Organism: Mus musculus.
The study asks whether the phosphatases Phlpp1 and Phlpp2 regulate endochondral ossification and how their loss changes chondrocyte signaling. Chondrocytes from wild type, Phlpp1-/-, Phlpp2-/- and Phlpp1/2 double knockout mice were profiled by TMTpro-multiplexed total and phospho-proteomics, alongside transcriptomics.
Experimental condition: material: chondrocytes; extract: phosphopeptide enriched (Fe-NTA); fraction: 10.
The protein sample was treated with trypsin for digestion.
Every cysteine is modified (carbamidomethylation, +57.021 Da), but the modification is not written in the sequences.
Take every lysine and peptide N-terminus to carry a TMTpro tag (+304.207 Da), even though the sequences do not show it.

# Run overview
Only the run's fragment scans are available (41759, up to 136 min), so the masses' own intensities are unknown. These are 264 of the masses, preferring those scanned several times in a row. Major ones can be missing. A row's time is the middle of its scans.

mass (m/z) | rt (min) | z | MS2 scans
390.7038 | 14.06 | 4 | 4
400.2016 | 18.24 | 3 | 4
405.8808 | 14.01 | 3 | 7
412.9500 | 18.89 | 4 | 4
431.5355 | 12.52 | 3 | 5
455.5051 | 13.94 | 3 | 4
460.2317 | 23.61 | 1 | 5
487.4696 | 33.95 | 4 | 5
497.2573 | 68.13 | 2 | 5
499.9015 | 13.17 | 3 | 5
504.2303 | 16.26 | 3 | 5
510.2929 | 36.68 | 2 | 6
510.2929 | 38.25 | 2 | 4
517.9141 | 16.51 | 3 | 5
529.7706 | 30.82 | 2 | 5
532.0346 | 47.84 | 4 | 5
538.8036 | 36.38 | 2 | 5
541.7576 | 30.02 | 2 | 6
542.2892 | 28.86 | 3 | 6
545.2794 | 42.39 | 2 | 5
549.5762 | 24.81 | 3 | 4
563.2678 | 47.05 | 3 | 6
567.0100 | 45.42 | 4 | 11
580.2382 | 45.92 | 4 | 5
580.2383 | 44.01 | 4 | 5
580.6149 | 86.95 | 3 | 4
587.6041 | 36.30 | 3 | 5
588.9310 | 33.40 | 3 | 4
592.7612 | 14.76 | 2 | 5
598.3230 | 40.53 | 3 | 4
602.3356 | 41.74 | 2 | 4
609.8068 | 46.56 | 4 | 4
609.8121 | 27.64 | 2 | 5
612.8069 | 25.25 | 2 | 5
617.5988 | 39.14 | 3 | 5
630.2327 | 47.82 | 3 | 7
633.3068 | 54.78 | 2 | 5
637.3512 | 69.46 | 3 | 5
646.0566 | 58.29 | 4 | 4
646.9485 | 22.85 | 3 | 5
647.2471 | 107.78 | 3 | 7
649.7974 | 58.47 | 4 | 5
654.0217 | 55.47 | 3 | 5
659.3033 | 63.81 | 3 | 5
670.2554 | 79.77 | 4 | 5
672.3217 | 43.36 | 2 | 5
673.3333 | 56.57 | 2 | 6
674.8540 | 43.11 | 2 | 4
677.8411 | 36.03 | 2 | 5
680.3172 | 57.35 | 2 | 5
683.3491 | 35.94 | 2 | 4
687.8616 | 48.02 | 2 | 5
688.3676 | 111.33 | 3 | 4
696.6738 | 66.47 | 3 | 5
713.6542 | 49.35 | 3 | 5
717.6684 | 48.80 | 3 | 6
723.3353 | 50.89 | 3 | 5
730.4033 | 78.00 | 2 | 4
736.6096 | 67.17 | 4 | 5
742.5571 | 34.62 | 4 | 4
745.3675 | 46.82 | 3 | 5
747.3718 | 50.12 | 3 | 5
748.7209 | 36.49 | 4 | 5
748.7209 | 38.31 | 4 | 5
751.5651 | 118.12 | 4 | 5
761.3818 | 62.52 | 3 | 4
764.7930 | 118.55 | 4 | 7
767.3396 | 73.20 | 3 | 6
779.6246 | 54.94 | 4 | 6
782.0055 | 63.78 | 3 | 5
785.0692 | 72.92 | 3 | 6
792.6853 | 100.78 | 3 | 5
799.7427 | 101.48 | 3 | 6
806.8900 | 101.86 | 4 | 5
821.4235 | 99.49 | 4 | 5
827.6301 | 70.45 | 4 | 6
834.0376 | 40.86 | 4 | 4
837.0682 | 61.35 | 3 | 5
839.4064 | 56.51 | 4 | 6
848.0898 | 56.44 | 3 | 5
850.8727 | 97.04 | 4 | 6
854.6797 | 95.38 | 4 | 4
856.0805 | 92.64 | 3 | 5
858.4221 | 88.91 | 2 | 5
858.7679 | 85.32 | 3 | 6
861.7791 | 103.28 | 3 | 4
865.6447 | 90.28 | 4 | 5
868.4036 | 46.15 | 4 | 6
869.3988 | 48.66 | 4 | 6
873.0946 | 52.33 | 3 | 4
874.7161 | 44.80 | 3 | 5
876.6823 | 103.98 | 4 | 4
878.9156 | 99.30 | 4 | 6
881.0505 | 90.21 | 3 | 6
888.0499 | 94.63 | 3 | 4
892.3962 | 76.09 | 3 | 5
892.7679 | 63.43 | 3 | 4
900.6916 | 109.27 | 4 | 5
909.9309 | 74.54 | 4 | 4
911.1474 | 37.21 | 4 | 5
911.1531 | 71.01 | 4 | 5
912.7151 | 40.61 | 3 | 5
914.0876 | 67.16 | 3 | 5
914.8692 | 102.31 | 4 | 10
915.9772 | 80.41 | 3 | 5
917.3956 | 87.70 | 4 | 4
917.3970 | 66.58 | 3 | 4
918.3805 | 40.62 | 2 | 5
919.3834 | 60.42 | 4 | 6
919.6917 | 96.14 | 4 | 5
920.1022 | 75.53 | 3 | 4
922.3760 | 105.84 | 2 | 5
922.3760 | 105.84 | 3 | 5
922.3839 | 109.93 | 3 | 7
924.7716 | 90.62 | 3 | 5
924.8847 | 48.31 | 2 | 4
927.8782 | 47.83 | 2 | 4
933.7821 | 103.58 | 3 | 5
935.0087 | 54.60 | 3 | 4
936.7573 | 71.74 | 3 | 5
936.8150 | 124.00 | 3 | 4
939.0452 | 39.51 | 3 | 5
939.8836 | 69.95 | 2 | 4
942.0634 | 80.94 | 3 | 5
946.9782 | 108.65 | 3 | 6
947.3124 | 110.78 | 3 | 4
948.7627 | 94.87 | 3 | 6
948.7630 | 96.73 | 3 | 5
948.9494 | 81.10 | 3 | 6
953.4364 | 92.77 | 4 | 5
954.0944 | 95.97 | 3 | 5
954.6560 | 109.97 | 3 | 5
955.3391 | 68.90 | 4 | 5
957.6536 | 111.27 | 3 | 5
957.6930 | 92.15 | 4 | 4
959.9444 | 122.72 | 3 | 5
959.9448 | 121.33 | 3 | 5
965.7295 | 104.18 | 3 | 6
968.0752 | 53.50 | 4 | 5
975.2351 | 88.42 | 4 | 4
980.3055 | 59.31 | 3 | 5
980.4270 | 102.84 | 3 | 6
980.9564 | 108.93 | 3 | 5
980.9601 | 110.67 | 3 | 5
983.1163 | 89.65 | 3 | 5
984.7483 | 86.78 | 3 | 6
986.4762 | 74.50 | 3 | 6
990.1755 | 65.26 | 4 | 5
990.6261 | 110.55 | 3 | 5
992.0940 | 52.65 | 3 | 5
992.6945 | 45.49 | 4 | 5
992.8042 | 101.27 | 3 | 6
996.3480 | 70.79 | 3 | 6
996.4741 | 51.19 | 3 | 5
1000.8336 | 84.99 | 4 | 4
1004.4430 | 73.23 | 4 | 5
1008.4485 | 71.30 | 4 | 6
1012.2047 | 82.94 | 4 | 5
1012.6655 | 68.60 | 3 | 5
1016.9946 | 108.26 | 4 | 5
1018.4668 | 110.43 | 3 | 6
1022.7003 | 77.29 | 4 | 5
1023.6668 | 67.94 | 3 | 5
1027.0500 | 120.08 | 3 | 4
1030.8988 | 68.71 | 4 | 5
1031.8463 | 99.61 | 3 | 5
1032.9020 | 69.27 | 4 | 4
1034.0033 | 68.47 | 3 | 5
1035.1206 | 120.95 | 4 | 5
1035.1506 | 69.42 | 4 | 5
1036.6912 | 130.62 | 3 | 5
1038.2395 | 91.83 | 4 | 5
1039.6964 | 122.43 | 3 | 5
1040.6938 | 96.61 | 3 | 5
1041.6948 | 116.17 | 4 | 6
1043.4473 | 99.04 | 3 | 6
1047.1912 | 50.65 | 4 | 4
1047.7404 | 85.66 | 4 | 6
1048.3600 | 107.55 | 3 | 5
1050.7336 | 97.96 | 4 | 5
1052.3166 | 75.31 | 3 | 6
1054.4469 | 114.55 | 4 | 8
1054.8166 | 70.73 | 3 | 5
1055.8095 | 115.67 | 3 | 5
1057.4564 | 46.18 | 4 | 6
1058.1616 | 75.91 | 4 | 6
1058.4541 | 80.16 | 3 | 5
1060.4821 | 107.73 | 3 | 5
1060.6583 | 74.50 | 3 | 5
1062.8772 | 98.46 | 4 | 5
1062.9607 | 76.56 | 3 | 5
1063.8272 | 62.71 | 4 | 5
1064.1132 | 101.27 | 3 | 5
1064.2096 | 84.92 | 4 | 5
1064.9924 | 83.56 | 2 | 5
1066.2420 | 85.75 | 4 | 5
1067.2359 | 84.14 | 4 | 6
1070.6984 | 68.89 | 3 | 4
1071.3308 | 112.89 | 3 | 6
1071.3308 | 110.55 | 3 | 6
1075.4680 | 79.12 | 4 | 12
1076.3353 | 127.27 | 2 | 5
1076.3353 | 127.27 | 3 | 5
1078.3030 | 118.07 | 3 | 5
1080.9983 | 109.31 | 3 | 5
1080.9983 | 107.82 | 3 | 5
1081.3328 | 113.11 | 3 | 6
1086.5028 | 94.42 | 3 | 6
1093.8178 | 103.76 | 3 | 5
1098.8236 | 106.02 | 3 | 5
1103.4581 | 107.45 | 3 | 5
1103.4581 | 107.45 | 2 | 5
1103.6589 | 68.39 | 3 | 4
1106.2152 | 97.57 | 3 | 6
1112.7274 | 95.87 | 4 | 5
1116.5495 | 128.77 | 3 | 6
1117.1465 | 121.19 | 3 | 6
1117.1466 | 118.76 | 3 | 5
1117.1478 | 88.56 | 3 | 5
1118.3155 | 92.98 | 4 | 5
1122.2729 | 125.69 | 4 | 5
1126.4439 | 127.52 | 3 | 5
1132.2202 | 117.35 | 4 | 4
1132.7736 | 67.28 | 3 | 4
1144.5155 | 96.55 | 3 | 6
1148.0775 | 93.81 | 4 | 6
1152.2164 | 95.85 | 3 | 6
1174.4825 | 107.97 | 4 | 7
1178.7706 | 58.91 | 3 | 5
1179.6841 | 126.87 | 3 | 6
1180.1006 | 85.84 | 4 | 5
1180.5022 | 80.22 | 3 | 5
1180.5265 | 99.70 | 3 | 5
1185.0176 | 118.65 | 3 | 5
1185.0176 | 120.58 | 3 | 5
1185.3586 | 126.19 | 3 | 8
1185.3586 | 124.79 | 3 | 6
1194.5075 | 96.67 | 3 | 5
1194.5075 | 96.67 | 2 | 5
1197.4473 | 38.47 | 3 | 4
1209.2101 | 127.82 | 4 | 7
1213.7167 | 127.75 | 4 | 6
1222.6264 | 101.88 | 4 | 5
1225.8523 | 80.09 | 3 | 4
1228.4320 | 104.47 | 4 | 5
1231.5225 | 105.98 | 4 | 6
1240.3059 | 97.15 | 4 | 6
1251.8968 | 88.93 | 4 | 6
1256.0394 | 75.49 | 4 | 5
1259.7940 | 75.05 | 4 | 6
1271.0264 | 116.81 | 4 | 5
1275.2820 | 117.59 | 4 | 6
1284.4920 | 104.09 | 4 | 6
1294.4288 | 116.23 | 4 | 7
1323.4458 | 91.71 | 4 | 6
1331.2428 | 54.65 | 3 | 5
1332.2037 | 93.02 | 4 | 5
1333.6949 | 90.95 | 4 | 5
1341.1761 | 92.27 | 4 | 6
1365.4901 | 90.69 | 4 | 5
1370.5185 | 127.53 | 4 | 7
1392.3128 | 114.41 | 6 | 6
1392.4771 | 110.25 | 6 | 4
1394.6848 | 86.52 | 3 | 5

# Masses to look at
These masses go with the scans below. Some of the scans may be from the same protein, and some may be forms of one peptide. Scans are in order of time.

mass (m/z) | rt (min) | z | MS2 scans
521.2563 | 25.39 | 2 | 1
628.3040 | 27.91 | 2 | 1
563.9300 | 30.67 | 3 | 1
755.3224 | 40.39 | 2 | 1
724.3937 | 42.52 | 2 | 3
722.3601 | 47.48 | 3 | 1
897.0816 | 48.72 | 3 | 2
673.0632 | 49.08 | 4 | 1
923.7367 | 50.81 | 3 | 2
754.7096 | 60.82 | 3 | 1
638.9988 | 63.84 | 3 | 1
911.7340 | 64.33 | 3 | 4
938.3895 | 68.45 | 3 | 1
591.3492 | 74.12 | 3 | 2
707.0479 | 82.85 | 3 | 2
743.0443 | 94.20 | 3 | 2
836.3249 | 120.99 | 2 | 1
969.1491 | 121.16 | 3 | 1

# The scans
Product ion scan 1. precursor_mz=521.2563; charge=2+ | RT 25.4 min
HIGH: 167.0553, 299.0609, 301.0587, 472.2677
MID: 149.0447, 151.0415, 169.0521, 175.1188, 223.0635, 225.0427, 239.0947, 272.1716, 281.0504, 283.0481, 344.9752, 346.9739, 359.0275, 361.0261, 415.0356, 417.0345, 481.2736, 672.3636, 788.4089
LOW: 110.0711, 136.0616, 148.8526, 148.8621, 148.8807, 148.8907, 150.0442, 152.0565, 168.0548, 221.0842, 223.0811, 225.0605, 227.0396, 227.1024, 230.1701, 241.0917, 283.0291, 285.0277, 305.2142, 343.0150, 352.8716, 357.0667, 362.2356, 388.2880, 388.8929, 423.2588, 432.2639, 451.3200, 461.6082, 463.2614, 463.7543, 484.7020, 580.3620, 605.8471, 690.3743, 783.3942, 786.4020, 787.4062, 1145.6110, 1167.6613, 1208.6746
Fragment assignments:
- y1, 175.1188
- y2, 272.1716
- cleaved tag, 305.2142
- b1, 362.2356
- precursor-H3PO4^2, 472.2677
- b5-H3PO4, 672.3636
Top candidate: GPSGS[+79.9663]PR (0.25); another sequence or form (0.75)

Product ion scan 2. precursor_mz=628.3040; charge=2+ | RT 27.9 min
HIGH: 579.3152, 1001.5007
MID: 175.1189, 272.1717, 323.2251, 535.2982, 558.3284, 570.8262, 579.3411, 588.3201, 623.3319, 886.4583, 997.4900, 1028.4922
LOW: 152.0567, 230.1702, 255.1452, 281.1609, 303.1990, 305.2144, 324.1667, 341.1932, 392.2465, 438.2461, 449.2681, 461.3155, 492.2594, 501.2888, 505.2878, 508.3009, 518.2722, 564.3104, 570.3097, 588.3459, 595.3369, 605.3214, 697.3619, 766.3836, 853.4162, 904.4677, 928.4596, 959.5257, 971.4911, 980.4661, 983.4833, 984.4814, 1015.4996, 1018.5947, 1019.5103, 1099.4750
Fragment assignments:
- y1, 175.1189
- y2-NH3, 255.1452
- y2, 272.1717
- cleaved tag, 305.2144
- y3-H3PO4, 341.1932
- b1, 392.2465
- y4-H3PO4, 438.2461
- b2, 449.2681
- a3, 508.3009
- y5-H3PO4, 535.2982
- precursor-H3PO4^2, 579.3152
- a4, 595.3369
- b4-H2O, 605.3214
- b4, 623.3319
- y8-H3PO4, 766.3836
- b7-H3PO4, 886.4583
Top candidate: SGSSPPS[+79.9663]PR (0.99)

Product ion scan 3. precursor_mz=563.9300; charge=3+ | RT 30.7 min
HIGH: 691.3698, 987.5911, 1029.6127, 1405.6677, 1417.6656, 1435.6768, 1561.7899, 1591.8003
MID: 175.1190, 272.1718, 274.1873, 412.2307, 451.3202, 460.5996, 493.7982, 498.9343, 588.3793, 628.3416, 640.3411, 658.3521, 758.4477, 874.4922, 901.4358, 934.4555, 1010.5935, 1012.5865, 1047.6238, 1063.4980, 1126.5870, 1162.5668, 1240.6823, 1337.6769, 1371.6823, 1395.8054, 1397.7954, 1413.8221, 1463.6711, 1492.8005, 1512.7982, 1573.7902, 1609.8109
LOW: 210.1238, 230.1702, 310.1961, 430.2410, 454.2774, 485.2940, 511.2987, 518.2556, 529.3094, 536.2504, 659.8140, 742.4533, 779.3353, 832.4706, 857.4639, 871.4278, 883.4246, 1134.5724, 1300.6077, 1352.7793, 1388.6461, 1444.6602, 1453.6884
Fragment assignments:
- y1, 175.1190
- y2, 274.1873
- y4-H3PO4, 430.2410
- y5-H3PO4, 529.3094
- y6-H3PO4, 658.3521
- b9-H3PO4^2, 659.8140
- b3, 691.3698
- y8-H3PO4, 901.4358
- b5, 934.4555
- b6, 1063.4980
- a7, 1134.5724
- b7, 1162.5668
Top candidate: RDDQDEVSS[+79.9663]VR (0.70); RDDQDEVS[+79.9663]SVR (0.30)
The site of the modification is ambiguous.

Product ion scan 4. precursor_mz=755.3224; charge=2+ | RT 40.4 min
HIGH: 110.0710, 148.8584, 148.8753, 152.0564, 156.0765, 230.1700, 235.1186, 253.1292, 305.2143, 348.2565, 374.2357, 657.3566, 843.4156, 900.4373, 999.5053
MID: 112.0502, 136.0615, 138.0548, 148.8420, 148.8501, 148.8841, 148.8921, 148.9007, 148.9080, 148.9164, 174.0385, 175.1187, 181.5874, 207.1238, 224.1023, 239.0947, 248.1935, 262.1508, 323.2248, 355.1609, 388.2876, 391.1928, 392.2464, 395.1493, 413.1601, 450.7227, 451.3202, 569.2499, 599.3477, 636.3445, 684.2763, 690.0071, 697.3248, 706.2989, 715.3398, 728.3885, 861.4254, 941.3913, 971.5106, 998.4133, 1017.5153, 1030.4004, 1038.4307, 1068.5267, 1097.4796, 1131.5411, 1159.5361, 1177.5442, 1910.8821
Fragment assignments:
- imm H, 110.0710
- y1, 156.0765
- y2-H2O, 235.1186
- y2, 253.1292
- cleaved tag, 305.2143
- PQE internal, 355.1609
- y3-H2O, 395.1493
- y3, 413.1601
- y5, 569.2499
- b3-H3PO4, 599.3477
- y6, 684.2763
- b3, 697.3248
- b4-H3PO4, 728.3885
- b5-H3PO4, 843.4156
- b6-H3PO4, 900.4373
- b5, 941.3913
- b6, 998.4133
- b7-H3PO4, 999.5053
- y9, 1038.4307
- b7, 1097.4796
- b8-H3PO4, 1159.5361
Top candidate: S[+79.9663]PQEDGVCPH (0.99)

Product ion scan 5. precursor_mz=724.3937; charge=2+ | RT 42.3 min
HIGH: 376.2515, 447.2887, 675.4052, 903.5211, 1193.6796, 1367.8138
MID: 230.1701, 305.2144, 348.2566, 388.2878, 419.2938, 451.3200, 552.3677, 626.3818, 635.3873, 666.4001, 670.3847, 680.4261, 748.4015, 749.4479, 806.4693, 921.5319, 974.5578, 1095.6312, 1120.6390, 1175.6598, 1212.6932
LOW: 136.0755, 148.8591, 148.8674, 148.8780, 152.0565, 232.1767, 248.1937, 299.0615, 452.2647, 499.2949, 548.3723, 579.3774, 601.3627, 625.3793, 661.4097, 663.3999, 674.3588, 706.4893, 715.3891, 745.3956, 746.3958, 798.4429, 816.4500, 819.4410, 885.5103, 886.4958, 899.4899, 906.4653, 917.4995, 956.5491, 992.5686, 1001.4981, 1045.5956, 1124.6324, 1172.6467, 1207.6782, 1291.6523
Fragment assignments:
- cleaved tag, 305.2144
- a1, 348.2566
- b1, 376.2515
- a2, 419.2938
- b2, 447.2887
- y1, 451.3200
- y6-H3PO4^2, 452.2647
- y2, 552.3677
- b4, 601.3627
- y3-NH3, 663.3999
- b5-H3PO4, 670.3847
- precursor-H3PO4^2, 675.4052
- y3, 680.4261
- precursor-H2O^2, 715.3891
- y4-H3PO4, 749.4479
- b6-H3PO4, 798.4429
- y5-H3PO4, 806.4693
- b7-H3PO4, 899.4899
- y6-H3PO4, 903.5211
- y7-H3PO4, 974.5578
- y6, 1001.4981
Top candidate: AAPGS[+79.9663]QTK (0.99)

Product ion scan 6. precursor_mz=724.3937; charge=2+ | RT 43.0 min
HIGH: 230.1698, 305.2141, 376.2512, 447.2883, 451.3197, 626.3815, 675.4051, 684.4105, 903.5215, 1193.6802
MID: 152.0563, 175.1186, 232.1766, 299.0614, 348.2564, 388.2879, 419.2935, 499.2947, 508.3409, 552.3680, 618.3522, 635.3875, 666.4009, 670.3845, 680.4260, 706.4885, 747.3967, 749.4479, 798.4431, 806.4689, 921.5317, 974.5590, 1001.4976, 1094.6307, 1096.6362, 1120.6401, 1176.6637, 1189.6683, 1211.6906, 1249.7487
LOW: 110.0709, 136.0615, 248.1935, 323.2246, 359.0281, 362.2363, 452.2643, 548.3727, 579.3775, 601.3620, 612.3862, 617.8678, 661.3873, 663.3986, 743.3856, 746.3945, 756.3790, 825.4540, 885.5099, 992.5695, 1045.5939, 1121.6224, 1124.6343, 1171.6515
Same precursor as scan 5. Recurring here: scan 5's b1, b2, b4, y1, y2, y3 and y6.
Fragment assignments:
- cleaved tag, 305.2141
- a1, 348.2564
- b1, 376.2512
- a2, 419.2935
- b2, 447.2883
- y1, 451.3197
- y6-H3PO4^2, 452.2643
- y2, 552.3680
- b4, 601.3620
- y3-NH3, 663.3986
- b5-H3PO4, 670.3845
- precursor-H3PO4^2, 675.4051
- y3, 680.4260
- y4-H3PO4, 749.4479
- b6-H3PO4, 798.4431
- y5-H3PO4, 806.4689
- y6-H3PO4, 903.5215
- y7-H3PO4, 974.5590
- y6, 1001.4976
Top candidate: AAPGS[+79.9663]QTK (0.99)

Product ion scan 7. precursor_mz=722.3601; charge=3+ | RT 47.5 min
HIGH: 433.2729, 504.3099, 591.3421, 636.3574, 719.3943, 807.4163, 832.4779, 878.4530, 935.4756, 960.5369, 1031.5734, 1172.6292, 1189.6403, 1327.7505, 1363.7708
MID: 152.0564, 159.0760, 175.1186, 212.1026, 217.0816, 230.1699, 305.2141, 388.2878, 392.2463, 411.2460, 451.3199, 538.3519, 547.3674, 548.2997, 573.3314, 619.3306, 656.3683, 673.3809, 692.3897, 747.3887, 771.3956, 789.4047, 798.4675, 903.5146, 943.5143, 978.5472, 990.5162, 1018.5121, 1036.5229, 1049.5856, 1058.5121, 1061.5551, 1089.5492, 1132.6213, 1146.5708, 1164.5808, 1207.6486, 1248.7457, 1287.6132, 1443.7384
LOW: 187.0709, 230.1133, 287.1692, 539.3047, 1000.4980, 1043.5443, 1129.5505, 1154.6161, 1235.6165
Fragment assignments:
- AS internal, 159.0760
- y1, 175.1186
- DA internal, 187.0709
- AGT-H2O internal, 212.1026
- TD internal, 217.0816
- AGT internal, 230.1133
- cleaved tag, 305.2141
- y3, 411.2460
- b1, 433.2729
- b2, 504.3099
- y4, 539.3047
- b3-H2O, 573.3314
- b3, 591.3421
- y5-NH3, 619.3306
- y5, 636.3574
- b4, 692.3897
- y6-H3PO4, 719.3943
- b5-H2O, 789.4047
- b5, 807.4163
- y7-H3PO4, 832.4779
- b6, 878.4530
- y8-H3PO4, 903.5146
- b7, 935.4756
- y9-H3PO4, 960.5369
- b8-H2O, 1018.5121
- y10-H3PO4, 1031.5734
- b8, 1036.5229
- y9, 1058.5121
- b9-H2O, 1089.5492
- y10, 1129.5505
- y11-H3PO4, 1132.6213
- b10-H2O, 1146.5708
- b10, 1164.5808
- y12-H3PO4, 1189.6403
- b11, 1235.6165
- y12, 1287.6132
Top candidate: QASTDAGTAGALT[+79.9663]PQHVR (0.99)

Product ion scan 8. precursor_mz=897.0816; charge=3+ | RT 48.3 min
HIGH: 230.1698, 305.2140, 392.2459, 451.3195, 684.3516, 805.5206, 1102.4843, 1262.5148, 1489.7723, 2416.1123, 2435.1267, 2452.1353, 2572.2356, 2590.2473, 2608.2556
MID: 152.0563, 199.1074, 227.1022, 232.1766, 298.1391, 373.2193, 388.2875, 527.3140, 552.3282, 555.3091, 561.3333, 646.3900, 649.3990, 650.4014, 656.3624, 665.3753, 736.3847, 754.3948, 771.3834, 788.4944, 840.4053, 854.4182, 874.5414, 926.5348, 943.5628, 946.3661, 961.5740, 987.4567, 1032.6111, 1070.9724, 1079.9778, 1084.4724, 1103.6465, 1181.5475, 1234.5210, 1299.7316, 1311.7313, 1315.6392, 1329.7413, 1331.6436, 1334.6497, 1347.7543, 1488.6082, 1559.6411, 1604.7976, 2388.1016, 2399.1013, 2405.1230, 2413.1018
Fragment assignments:
- PEA internal, 298.1391
- cleaved tag, 305.2140
- b1, 392.2459
- y1, 451.3195
- a2, 527.3140
- y8-H3PO4^2, 552.3282
- b2, 555.3091
- a3, 656.3624
- y10-H3PO4^2, 665.3753
- b3, 684.3516
- b4, 771.3834
- y4-NH3, 788.4944
- y4, 805.5206
- b5-H2O, 840.4053
- y5-H3PO4, 874.5414
- y6-H3PO4, 961.5740
- b6, 987.4567
- y7-H3PO4, 1032.6111
- b17-H3PO4^2, 1070.9724
- b7-H2O, 1084.4724
- b7, 1102.4843
- y8-H3PO4, 1103.6465
- a8, 1234.5210
- b8, 1262.5148
- y10-H3PO4, 1329.7413
- b10, 1488.6082
- y11-H3PO4, 1489.7723
- b11, 1559.6411
- y12-H3PO4, 1604.7976
Top candidate: SYESSEDCPEAASS[+79.9663]PTRK (0.95)

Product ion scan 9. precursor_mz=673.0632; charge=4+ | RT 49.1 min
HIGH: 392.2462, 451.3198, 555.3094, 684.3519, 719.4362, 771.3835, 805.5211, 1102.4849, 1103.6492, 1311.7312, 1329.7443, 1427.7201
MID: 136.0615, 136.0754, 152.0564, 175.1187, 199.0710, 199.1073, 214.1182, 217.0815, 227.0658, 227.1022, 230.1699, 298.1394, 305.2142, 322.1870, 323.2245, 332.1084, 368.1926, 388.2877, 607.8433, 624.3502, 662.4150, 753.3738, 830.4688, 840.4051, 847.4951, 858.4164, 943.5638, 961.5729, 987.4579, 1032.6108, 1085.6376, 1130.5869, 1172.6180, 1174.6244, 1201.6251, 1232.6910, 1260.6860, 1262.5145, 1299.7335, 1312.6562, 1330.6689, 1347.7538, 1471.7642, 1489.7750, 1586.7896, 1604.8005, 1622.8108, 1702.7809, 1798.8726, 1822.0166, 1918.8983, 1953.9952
Same neutral mass as scan 8, at another charge. Shared peaks include scan 8's b2, b3, b4, b6, b7, b8, y1 and y4.
Fragment assignments:
- imm Y, 136.0754
- ES-H2O internal, 199.0710
- PT internal, 199.1073
- ES internal, 217.0815
- PE internal, 227.1022
- PEA internal, 298.1394
- cleaved tag, 305.2142
- SED internal, 332.1084
- b1, 392.2462
- y1, 451.3198
- b2, 555.3094
- b3, 684.3519
- b4-H2O, 753.3738
- b4, 771.3835
- y4, 805.5211
- b5-H2O, 840.4051
- b5, 858.4164
- y6-H3PO4, 961.5729
- b6, 987.4579
- y7-H3PO4, 1032.6108
- b7, 1102.4849
- y8-H3PO4, 1103.6492
- y7, 1130.5869
- y8, 1201.6251
- y9-H3PO4, 1232.6910
- b8, 1262.5145
- y9-H2O, 1312.6562
- y10-H3PO4, 1329.7443
- y9, 1330.6689
- y10, 1427.7201
- y11-H3PO4, 1489.7750
- y12-H3PO4, 1604.8005
- y12, 1702.7809
Top candidate: SYESSEDCPEAASS[+79.9663]PTRK (0.85); SYESSEDCPEAAS[+79.9663]SPTRK (0.15)
The site of the modification is ambiguous.

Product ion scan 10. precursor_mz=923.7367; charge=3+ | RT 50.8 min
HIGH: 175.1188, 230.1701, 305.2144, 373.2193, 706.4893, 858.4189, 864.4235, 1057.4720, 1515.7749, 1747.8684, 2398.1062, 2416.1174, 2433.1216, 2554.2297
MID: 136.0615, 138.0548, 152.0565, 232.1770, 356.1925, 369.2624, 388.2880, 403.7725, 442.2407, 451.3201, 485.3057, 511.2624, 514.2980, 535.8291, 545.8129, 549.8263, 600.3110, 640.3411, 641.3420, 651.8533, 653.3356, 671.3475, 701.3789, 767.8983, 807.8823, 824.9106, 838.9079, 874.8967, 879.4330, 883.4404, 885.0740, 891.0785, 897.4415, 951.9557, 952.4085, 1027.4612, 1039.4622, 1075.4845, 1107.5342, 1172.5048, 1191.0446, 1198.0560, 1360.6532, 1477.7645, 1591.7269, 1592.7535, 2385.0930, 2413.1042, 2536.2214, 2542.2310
Fragment assignments:
- y1, 175.1188
- cleaved tag, 305.2144
- y3-NH3, 356.1925
- b1^2, 369.2624
- y3, 373.2193
- b2-H3PO4^2, 403.7725
- y4-H3PO4, 442.2407
- b3-H3PO4^2, 485.3057
- b4-H3PO4^2, 549.8263
- y6-H3PO4, 600.3110
- y7-H3PO4, 671.3475
- b7-H3PO4^2, 701.3789
- b8^2, 807.8823
- b9-H3PO4^2, 838.9079
- precursor-H3PO4^3, 891.0785
- y9-H3PO4, 897.4415
- b11-H3PO4^2, 951.9557
- b12-H2O^2, 1027.4612
- y10-H3PO4, 1057.4720
- y11-H3PO4, 1172.5048
Top candidate: KS[+79.9663]YESSEDCPEAASS[+79.9663]PTR (0.95)

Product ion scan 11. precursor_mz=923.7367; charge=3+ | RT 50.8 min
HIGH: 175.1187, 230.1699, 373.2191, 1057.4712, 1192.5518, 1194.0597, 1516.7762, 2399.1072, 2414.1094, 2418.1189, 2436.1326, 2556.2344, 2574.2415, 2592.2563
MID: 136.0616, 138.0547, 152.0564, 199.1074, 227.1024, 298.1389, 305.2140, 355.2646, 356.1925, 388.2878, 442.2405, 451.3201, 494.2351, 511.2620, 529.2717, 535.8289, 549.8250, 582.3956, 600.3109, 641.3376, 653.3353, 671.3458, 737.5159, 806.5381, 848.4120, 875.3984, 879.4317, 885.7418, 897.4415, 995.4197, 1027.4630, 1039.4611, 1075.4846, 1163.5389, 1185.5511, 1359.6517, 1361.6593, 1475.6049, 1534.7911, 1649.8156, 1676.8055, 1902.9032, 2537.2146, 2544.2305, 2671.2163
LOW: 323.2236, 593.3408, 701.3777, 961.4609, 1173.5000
Fragment assignments:
- y1, 175.1187
- PEA internal, 298.1389
- cleaved tag, 305.2140
- y3-NH3, 356.1925
- y3, 373.2191
- y4-H3PO4, 442.2405
- y5-H3PO4, 529.2717
- b4-H3PO4^2, 549.8250
- b5-H3PO4^2, 593.3408
- y6-H3PO4, 600.3109
- y7-H3PO4, 671.3458
- b7-H3PO4^2, 701.3777
- b1, 737.5159
- b2-H3PO4, 806.5381
- y9-H3PO4, 897.4415
- y9, 995.4197
- b12-H2O^2, 1027.4630
- y10-H3PO4, 1057.4712
- y14-H3PO4, 1475.6049
- b8-H3PO4, 1516.7762
- b9-H3PO4, 1676.8055
- b11-H3PO4, 1902.9032
Top candidate: KS[+79.9663]YESSEDCPEAASS[+79.9663]PTR (0.95)

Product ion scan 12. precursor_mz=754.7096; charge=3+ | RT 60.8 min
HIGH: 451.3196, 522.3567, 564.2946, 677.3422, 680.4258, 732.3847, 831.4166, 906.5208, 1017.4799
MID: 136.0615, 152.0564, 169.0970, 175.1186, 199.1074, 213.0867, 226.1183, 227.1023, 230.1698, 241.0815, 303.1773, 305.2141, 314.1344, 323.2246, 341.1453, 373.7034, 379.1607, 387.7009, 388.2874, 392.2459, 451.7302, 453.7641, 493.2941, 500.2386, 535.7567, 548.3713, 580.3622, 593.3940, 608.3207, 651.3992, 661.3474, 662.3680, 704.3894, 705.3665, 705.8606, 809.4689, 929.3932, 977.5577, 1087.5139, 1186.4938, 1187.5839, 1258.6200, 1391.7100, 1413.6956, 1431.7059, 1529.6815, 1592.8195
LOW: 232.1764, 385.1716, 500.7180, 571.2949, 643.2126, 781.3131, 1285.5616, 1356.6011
Fragment assignments:
- AP internal, 169.0970
- PE-CO internal, 199.1074
- PGA internal, 226.1183
- PE internal, 227.1023
- cleaved tag, 305.2141
- PES internal, 314.1344
- PGAD internal, 341.1453
- APES internal, 385.1716
- b1, 392.2459
- y1, 451.3196
- y6^2, 453.7641
- b2, 493.2941
- y2, 522.3567
- y3, 593.3940
- b3, 608.3207
- b4-H3PO4, 677.3422
- y4, 680.4258
- y5, 809.4689
- b6-H3PO4, 831.4166
- y6, 906.5208
- b6, 929.3932
- y7, 977.5577
- b8-H3PO4, 1017.4799
- b9, 1186.4938
- b10-H3PO4, 1187.5839
- b11-H3PO4, 1258.6200
- b10, 1285.5616
- b11, 1356.6011
Top candidate: STDS[+79.9663]PGADAVAPESAAK (0.99)

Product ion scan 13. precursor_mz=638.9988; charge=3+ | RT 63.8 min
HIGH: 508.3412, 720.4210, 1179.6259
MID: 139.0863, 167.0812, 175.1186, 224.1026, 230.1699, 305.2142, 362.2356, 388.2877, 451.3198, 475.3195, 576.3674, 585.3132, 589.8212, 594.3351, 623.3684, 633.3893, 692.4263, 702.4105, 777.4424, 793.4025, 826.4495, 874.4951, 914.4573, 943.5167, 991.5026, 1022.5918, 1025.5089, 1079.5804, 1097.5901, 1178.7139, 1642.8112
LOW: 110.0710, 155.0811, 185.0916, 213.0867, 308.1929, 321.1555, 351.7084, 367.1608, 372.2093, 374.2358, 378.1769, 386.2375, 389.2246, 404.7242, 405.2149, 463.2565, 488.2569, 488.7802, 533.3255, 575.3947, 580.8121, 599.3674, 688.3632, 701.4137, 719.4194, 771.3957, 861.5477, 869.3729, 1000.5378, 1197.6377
Fragment assignments:
- PG internal, 155.0811
- SP-H2O internal, 167.0812
- SP internal, 185.0916
- PD internal, 213.0867
- cleaved tag, 305.2142
- y4-H2O^2, 351.7084
- b1, 362.2356
- PGPD internal, 367.1608
- y5^2, 389.2246
- y1, 451.3198
- b2, 475.3195
- y2, 508.3412
- b3, 576.3674
- y3, 623.3684
- b4, 633.3893
- b5-H3PO4, 702.4105
- y4, 720.4210
- y5, 777.4424
- y6, 874.4951
- b8-H3PO4, 943.5167
- y8-H2O, 1000.5378
- b10-H3PO4, 1097.5901
Top candidate: GLTGS[+79.9663]PGSPGPDGK (0.99)

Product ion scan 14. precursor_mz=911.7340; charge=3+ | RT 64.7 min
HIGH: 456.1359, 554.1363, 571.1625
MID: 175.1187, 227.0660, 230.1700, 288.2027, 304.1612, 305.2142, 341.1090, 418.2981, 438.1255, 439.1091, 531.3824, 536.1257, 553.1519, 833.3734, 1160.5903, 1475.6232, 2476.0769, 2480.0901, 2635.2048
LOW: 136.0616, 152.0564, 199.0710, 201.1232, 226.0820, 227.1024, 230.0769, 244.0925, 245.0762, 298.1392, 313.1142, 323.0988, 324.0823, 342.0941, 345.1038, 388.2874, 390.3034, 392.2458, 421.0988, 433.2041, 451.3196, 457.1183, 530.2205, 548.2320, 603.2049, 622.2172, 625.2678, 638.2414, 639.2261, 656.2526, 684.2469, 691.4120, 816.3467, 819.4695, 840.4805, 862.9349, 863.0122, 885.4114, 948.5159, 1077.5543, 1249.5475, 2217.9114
Fragment assignments:
- y1, 175.1187
- y2, 304.1612
- cleaved tag, 305.2142
- a1, 390.3034
- b1, 418.2981
- y3, 433.2041
- y4-H2O, 530.2205
- b2, 531.3824
- y4, 548.2320
- y10^2, 625.2678
- b3, 691.4120
- y6-NH3, 816.3467
- b4, 819.4695
- y6, 833.3734
- b5, 948.5159
- b6, 1077.5543
- b7-H3PO4, 1160.5903
- y12, 1475.6232
- y18-H3PO4, 2217.9114
Top candidate: LLCQEET[+79.9663]PEATEDERDEER (0.99)

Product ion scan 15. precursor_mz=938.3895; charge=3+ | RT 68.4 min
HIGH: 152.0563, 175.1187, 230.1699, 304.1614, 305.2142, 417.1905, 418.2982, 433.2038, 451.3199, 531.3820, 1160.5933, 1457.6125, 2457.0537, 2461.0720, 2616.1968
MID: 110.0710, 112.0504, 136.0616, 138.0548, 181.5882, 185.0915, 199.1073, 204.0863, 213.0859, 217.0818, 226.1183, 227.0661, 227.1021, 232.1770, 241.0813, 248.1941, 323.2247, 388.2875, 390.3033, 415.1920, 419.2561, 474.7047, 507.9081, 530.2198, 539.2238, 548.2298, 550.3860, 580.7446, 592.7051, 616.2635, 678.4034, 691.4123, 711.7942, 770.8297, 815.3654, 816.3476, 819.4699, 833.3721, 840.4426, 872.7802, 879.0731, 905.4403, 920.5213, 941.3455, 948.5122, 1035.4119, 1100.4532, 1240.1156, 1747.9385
Relative to scan 14, the neutral mass is about 79.97 Da heavier. Recurring here: that scan's b3, b4, b5, y1, y2, y3, y4 and y6.
Fragment assignments:
- y1, 175.1187
- PE-CO internal, 199.1073
- PE internal, 227.1021
- y2, 304.1614
- cleaved tag, 305.2142
- a1, 390.3033
- y3-H2O, 415.1920
- y6^2, 417.1905
- b1, 418.2982
- y3, 433.2038
- y7^2, 474.7047
- y4-H2O, 530.2198
- b2, 531.3820
- y8^2, 539.2238
- y4, 548.2298
- y9-H3PO4^2, 580.7446
- y10-H3PO4^2, 616.2635
- b3, 691.4123
- y6-H2O, 815.3654
- y6-NH3, 816.3476
- b4, 819.4699
- y6, 833.3721
- a5, 920.5213
- b5, 948.5122
- b7-H3PO4, 1160.5933
- y12-H3PO4, 1457.6125
Top candidate: LLCQEET[+79.9663]PEAT[+79.9663]EDERDEER (0.99)

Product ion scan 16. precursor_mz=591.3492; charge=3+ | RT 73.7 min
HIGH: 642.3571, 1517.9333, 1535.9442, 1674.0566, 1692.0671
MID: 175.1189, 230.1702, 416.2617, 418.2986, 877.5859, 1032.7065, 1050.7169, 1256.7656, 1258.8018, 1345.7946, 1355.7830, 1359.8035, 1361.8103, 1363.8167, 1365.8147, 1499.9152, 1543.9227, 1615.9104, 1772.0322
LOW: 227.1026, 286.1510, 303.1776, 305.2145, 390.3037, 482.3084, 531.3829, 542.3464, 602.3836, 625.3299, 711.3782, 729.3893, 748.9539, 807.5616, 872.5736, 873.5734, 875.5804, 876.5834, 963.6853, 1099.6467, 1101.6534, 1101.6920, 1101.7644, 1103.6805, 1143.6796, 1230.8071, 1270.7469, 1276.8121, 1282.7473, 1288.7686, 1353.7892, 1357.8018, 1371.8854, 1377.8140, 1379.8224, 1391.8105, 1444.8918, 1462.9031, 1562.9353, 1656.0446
Fragment assignments:
- y1, 175.1189
- y2-NH3, 286.1510
- y2, 303.1776
- cleaved tag, 305.2145
- a1, 390.3037
- y3, 416.2617
- b1, 418.2986
- b2, 531.3829
- y5-NH3, 625.3299
- y5, 642.3571
- y6-H3PO4, 711.3782
- b3, 963.6853
- b4-H3PO4, 1032.7065
- y7-H3PO4, 1143.6796
- y8-H3PO4, 1256.7656
- b6-H3PO4, 1258.8018
- b7-H3PO4, 1371.8854
- precursor, 1772.0322
Top candidate: ILKS[+79.9663]PEIQR (0.99)

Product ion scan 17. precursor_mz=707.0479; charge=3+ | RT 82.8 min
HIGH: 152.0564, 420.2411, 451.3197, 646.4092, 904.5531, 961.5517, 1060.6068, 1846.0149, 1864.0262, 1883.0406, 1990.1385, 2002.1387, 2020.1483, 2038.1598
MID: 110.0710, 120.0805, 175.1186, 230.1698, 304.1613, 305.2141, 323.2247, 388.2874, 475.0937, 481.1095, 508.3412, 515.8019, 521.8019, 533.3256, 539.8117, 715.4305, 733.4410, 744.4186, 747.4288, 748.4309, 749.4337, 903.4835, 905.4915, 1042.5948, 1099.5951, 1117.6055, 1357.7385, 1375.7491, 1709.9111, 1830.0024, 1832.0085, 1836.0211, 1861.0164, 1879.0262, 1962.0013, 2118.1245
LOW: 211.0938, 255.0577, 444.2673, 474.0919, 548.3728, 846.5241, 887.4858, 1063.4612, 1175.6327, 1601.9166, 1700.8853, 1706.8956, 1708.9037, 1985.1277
Fragment assignments:
- y1, 175.1186
- y2, 304.1613
- cleaved tag, 305.2141
- b1, 420.2411
- y5-NH3^2, 444.2673
- b2, 533.3256
- b3, 646.4092
- b4-H2O, 715.4305
- b4, 733.4410
- b5, 846.5241
- y5, 904.5531
- b6, 961.5517
- y7-H3PO4, 1060.6068
- b8-H3PO4, 1117.6055
- y8-H3PO4, 1175.6327
- y10-H3PO4, 1375.7491
- y12-H3PO4, 1601.9166
Top candidate: DLISLDSS[+79.9663]PAKER (0.95)

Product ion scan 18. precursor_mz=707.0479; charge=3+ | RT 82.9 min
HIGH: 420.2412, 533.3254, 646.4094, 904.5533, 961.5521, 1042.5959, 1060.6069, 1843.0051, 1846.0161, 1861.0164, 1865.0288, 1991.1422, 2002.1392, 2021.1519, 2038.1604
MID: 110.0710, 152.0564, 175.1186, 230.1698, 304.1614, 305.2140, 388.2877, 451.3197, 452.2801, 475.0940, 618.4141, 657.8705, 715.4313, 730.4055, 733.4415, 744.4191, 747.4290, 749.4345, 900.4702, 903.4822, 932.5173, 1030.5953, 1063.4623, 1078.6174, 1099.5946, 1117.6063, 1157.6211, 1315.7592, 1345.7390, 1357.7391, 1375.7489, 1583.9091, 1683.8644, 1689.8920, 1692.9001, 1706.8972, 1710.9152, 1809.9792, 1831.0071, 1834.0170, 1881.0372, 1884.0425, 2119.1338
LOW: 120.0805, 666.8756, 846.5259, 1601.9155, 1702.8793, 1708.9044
Same precursor as scan 17 and at about the same time. The peaks in common include scan 17's b2, b3, b4, b5, b6, y1, y2 and y5.
Fragment assignments:
- y1, 175.1186
- y2, 304.1614
- cleaved tag, 305.2140
- b1, 420.2412
- b2, 533.3254
- a3, 618.4141
- b3, 646.4094
- b4-H2O, 715.4313
- b4, 733.4415
- b5, 846.5259
- y5, 904.5533
- b6, 961.5521
- y7-H3PO4, 1060.6069
- b8-H3PO4, 1117.6063
- y10-H3PO4, 1375.7489
- y12-H3PO4, 1601.9155
- precursor, 2119.1338
Top candidate: DLISLDSS[+79.9663]PAKER (0.95)

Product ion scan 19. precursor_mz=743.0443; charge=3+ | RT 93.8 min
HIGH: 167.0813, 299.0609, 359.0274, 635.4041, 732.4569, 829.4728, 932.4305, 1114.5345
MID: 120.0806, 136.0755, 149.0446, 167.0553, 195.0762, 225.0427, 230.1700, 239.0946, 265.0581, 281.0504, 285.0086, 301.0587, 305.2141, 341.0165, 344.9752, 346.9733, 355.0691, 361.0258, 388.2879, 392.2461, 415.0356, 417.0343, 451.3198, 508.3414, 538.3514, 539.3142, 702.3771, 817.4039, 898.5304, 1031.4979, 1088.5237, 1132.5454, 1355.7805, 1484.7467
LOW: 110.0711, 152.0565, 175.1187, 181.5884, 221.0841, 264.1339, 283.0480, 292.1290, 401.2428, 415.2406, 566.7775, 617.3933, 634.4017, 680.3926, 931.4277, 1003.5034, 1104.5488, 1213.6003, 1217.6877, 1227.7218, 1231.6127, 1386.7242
Fragment assignments:
- imm F, 120.0806
- imm Y, 136.0755
- PS[+79.9663] internal, 265.0581
- cleaved tag, 305.2141
- b1, 392.2461
- y5-H3PO4^2, 401.2428
- y1, 451.3198
- y2, 538.3514
- b2, 539.3142
- y3-H2O, 617.3933
- y3, 635.4041
- b3, 702.3771
- y4, 732.4569
- b4, 817.4039
- y6-H3PO4, 898.5304
- b5, 932.4305
- a6, 1003.5034
- b6, 1031.4979
- a7, 1104.5488
- b7-H2O, 1114.5345
- b7, 1132.5454
- b8-H2O, 1213.6003
- b8, 1231.6127
Top candidate: SFYDDVTVPS[+79.9663]PPSK (0.99)

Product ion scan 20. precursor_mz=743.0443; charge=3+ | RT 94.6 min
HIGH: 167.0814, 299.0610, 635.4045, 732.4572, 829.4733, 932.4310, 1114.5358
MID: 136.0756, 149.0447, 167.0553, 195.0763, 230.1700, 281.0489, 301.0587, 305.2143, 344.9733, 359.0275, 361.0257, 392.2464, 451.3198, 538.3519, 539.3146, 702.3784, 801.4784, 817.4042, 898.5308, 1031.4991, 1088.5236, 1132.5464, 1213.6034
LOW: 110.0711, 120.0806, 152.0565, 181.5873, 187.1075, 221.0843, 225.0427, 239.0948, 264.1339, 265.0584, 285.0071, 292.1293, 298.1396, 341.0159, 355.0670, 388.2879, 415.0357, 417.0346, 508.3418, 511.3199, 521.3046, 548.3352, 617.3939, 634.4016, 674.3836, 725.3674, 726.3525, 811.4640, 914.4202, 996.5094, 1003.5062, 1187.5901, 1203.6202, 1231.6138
Same precursor as scan 19. The peaks in common include scan 19's b5, b6, b7, b8, y1, y2, y3 and y4.
Fragment assignments:
- imm F, 120.0806
- imm Y, 136.0756
- PS[+79.9663] internal, 265.0584
- cleaved tag, 305.2143
- b1, 392.2464
- y1, 451.3198
- a2, 511.3199
- b2-H2O, 521.3046
- y2, 538.3519
- b2, 539.3146
- y3-H2O, 617.3939
- y3, 635.4045
- a3, 674.3836
- b3, 702.3784
- y4, 732.4572
- y5-H3PO4, 801.4784
- b4, 817.4042
- y6-H3PO4, 898.5308
- b5-H2O, 914.4202
- b5, 932.4310
- y6, 996.5094
- a6, 1003.5062
- b6, 1031.4991
- b7-H2O, 1114.5358
- b7, 1132.5464
- a8, 1203.6202
- b8-H2O, 1213.6034
- b8, 1231.6138
Top candidate: SFYDDVTVPS[+79.9663]PPSK (0.99)

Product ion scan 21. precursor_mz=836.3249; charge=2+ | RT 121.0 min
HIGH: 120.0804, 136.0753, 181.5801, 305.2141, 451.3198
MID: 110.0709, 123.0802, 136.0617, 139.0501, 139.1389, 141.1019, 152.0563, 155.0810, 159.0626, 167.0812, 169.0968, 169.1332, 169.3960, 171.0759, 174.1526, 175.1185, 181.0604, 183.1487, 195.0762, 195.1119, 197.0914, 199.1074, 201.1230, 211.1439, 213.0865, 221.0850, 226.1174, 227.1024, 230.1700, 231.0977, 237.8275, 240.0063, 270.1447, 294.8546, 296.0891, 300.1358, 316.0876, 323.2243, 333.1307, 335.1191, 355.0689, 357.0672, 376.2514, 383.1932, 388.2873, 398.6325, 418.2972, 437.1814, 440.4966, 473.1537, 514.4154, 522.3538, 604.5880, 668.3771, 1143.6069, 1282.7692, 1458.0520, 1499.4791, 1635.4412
Fragment assignments: no ion series assigned
Top candidate: none found

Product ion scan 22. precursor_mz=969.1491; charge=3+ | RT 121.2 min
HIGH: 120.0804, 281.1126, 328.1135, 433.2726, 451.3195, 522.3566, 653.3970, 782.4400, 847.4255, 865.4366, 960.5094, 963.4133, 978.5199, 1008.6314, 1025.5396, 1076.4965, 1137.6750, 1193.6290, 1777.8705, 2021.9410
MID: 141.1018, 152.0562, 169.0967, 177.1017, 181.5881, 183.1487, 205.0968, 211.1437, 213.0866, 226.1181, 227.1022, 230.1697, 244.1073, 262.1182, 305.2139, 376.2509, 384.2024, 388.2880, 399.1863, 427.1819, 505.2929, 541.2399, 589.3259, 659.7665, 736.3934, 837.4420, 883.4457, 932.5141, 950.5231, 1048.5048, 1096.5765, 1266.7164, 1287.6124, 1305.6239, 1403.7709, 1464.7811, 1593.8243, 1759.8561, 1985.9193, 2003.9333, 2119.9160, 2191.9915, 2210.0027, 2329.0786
Fragment assignments:
- imm F, 120.0804
- PA-CO internal, 141.1018
- PA internal, 169.0967
- IP-CO internal, 183.1487
- IP internal, 211.1437
- PD internal, 213.0866
- PAG internal, 226.1181
- GW internal, 244.1073
- cleaved tag, 305.2139
- PDD internal, 328.1135
- PDDV internal, 427.1819
- b1, 433.2726
- y1, 451.3195
- y2, 522.3566
- PAGWE internal, 541.2399
- b3-H3PO4, 589.3259
- y3, 653.3970
- b4-H3PO4, 736.3934
- y4, 782.4400
- b5-H3PO4, 865.4366
- b5, 963.4133
- b6-H3PO4, 978.5199
- y6, 1025.5396
- a6, 1048.5048
- b6, 1076.4965
- y7, 1096.5765
- y8, 1193.6290
- b9-H3PO4, 1305.6239
- y10, 1403.7709
Top candidate: QSS[+79.9663]FEIPDDVPLPAGWEMAK (0.50); QS[+79.9663]SFEIPDDVPLPAGWEMAK (0.50)
The site of the modification is ambiguous.

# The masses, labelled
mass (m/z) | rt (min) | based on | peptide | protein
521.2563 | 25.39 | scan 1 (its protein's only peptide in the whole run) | GPSGS[+79.9663]PR (only a guess) | Dync1li2, if the peptide is right (rests on one peptide)
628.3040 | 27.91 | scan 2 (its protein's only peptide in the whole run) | SGSSPPS[+79.9663]PR | Sybu (rests on one peptide)
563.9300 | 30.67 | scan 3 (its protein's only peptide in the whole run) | RDDQDEVSS[+79.9663]VR (site uncertain) | Larp1b (rests on one peptide)
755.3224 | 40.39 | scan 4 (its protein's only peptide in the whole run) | S[+79.9663]PQEDGVCPH | Snx8 (rests on one peptide)
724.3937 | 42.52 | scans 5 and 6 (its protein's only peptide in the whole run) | AAPGS[+79.9663]QTK | Cfdp1 (rests on one peptide)
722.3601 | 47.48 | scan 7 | QASTDAGTAGALT[+79.9663]PQHVR | Yap1
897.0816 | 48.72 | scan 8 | SYESSEDCPEAASS[+79.9663]PTRK | Alkbh5
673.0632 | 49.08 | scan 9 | SYESSEDCPEAASS[+79.9663]PTRK (site uncertain) | Alkbh5
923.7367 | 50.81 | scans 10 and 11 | KS[+79.9663]YESSEDCPEAASS[+79.9663]PTR | Alkbh5
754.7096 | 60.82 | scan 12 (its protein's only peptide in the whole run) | STDS[+79.9663]PGADAVAPESAAK | Crybg1 (rests on one peptide)
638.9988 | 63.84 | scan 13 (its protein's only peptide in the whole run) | GLTGS[+79.9663]PGSPGPDGK | Col1a1 (rests on one peptide)
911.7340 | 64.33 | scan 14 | LLCQEET[+79.9663]PEATEDERDEER | Mettl16
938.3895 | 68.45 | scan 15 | LLCQEET[+79.9663]PEAT[+79.9663]EDERDEER | Mettl16
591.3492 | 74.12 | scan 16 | ILKS[+79.9663]PEIQR | Rpl4
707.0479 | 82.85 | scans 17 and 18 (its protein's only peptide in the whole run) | DLISLDSS[+79.9663]PAKER | Sox13 (rests on one peptide)
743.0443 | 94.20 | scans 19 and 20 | SFYDDVTVPS[+79.9663]PPSK | Mettl16
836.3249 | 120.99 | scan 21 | unlabelled | -
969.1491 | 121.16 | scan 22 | QSS[+79.9663]FEIPDDVPLPAGWEMAK (site uncertain) | Yap1

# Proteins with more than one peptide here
- Scans 7 and 22: 2 peptides of Transcriptional coactivator YAP1 (Yap1, P46938). These scans cover residues 92-109 and 147-166 of its 488 residues.
- Scans 8, 9, 10 and 11: 2 peptides of RNA demethylase ALKBH5 (Alkbh5, Q3TSG4). These scans cover residues 371-389 of its 395 residues.
- Scans 14, 15, 19 and 20: 2 peptides of RNA N(6)-adenosine-methyltransferase METTL16 (Mettl16, Q9CQG2). These scans cover residues 288-301 and 453-471 of its 553 residues.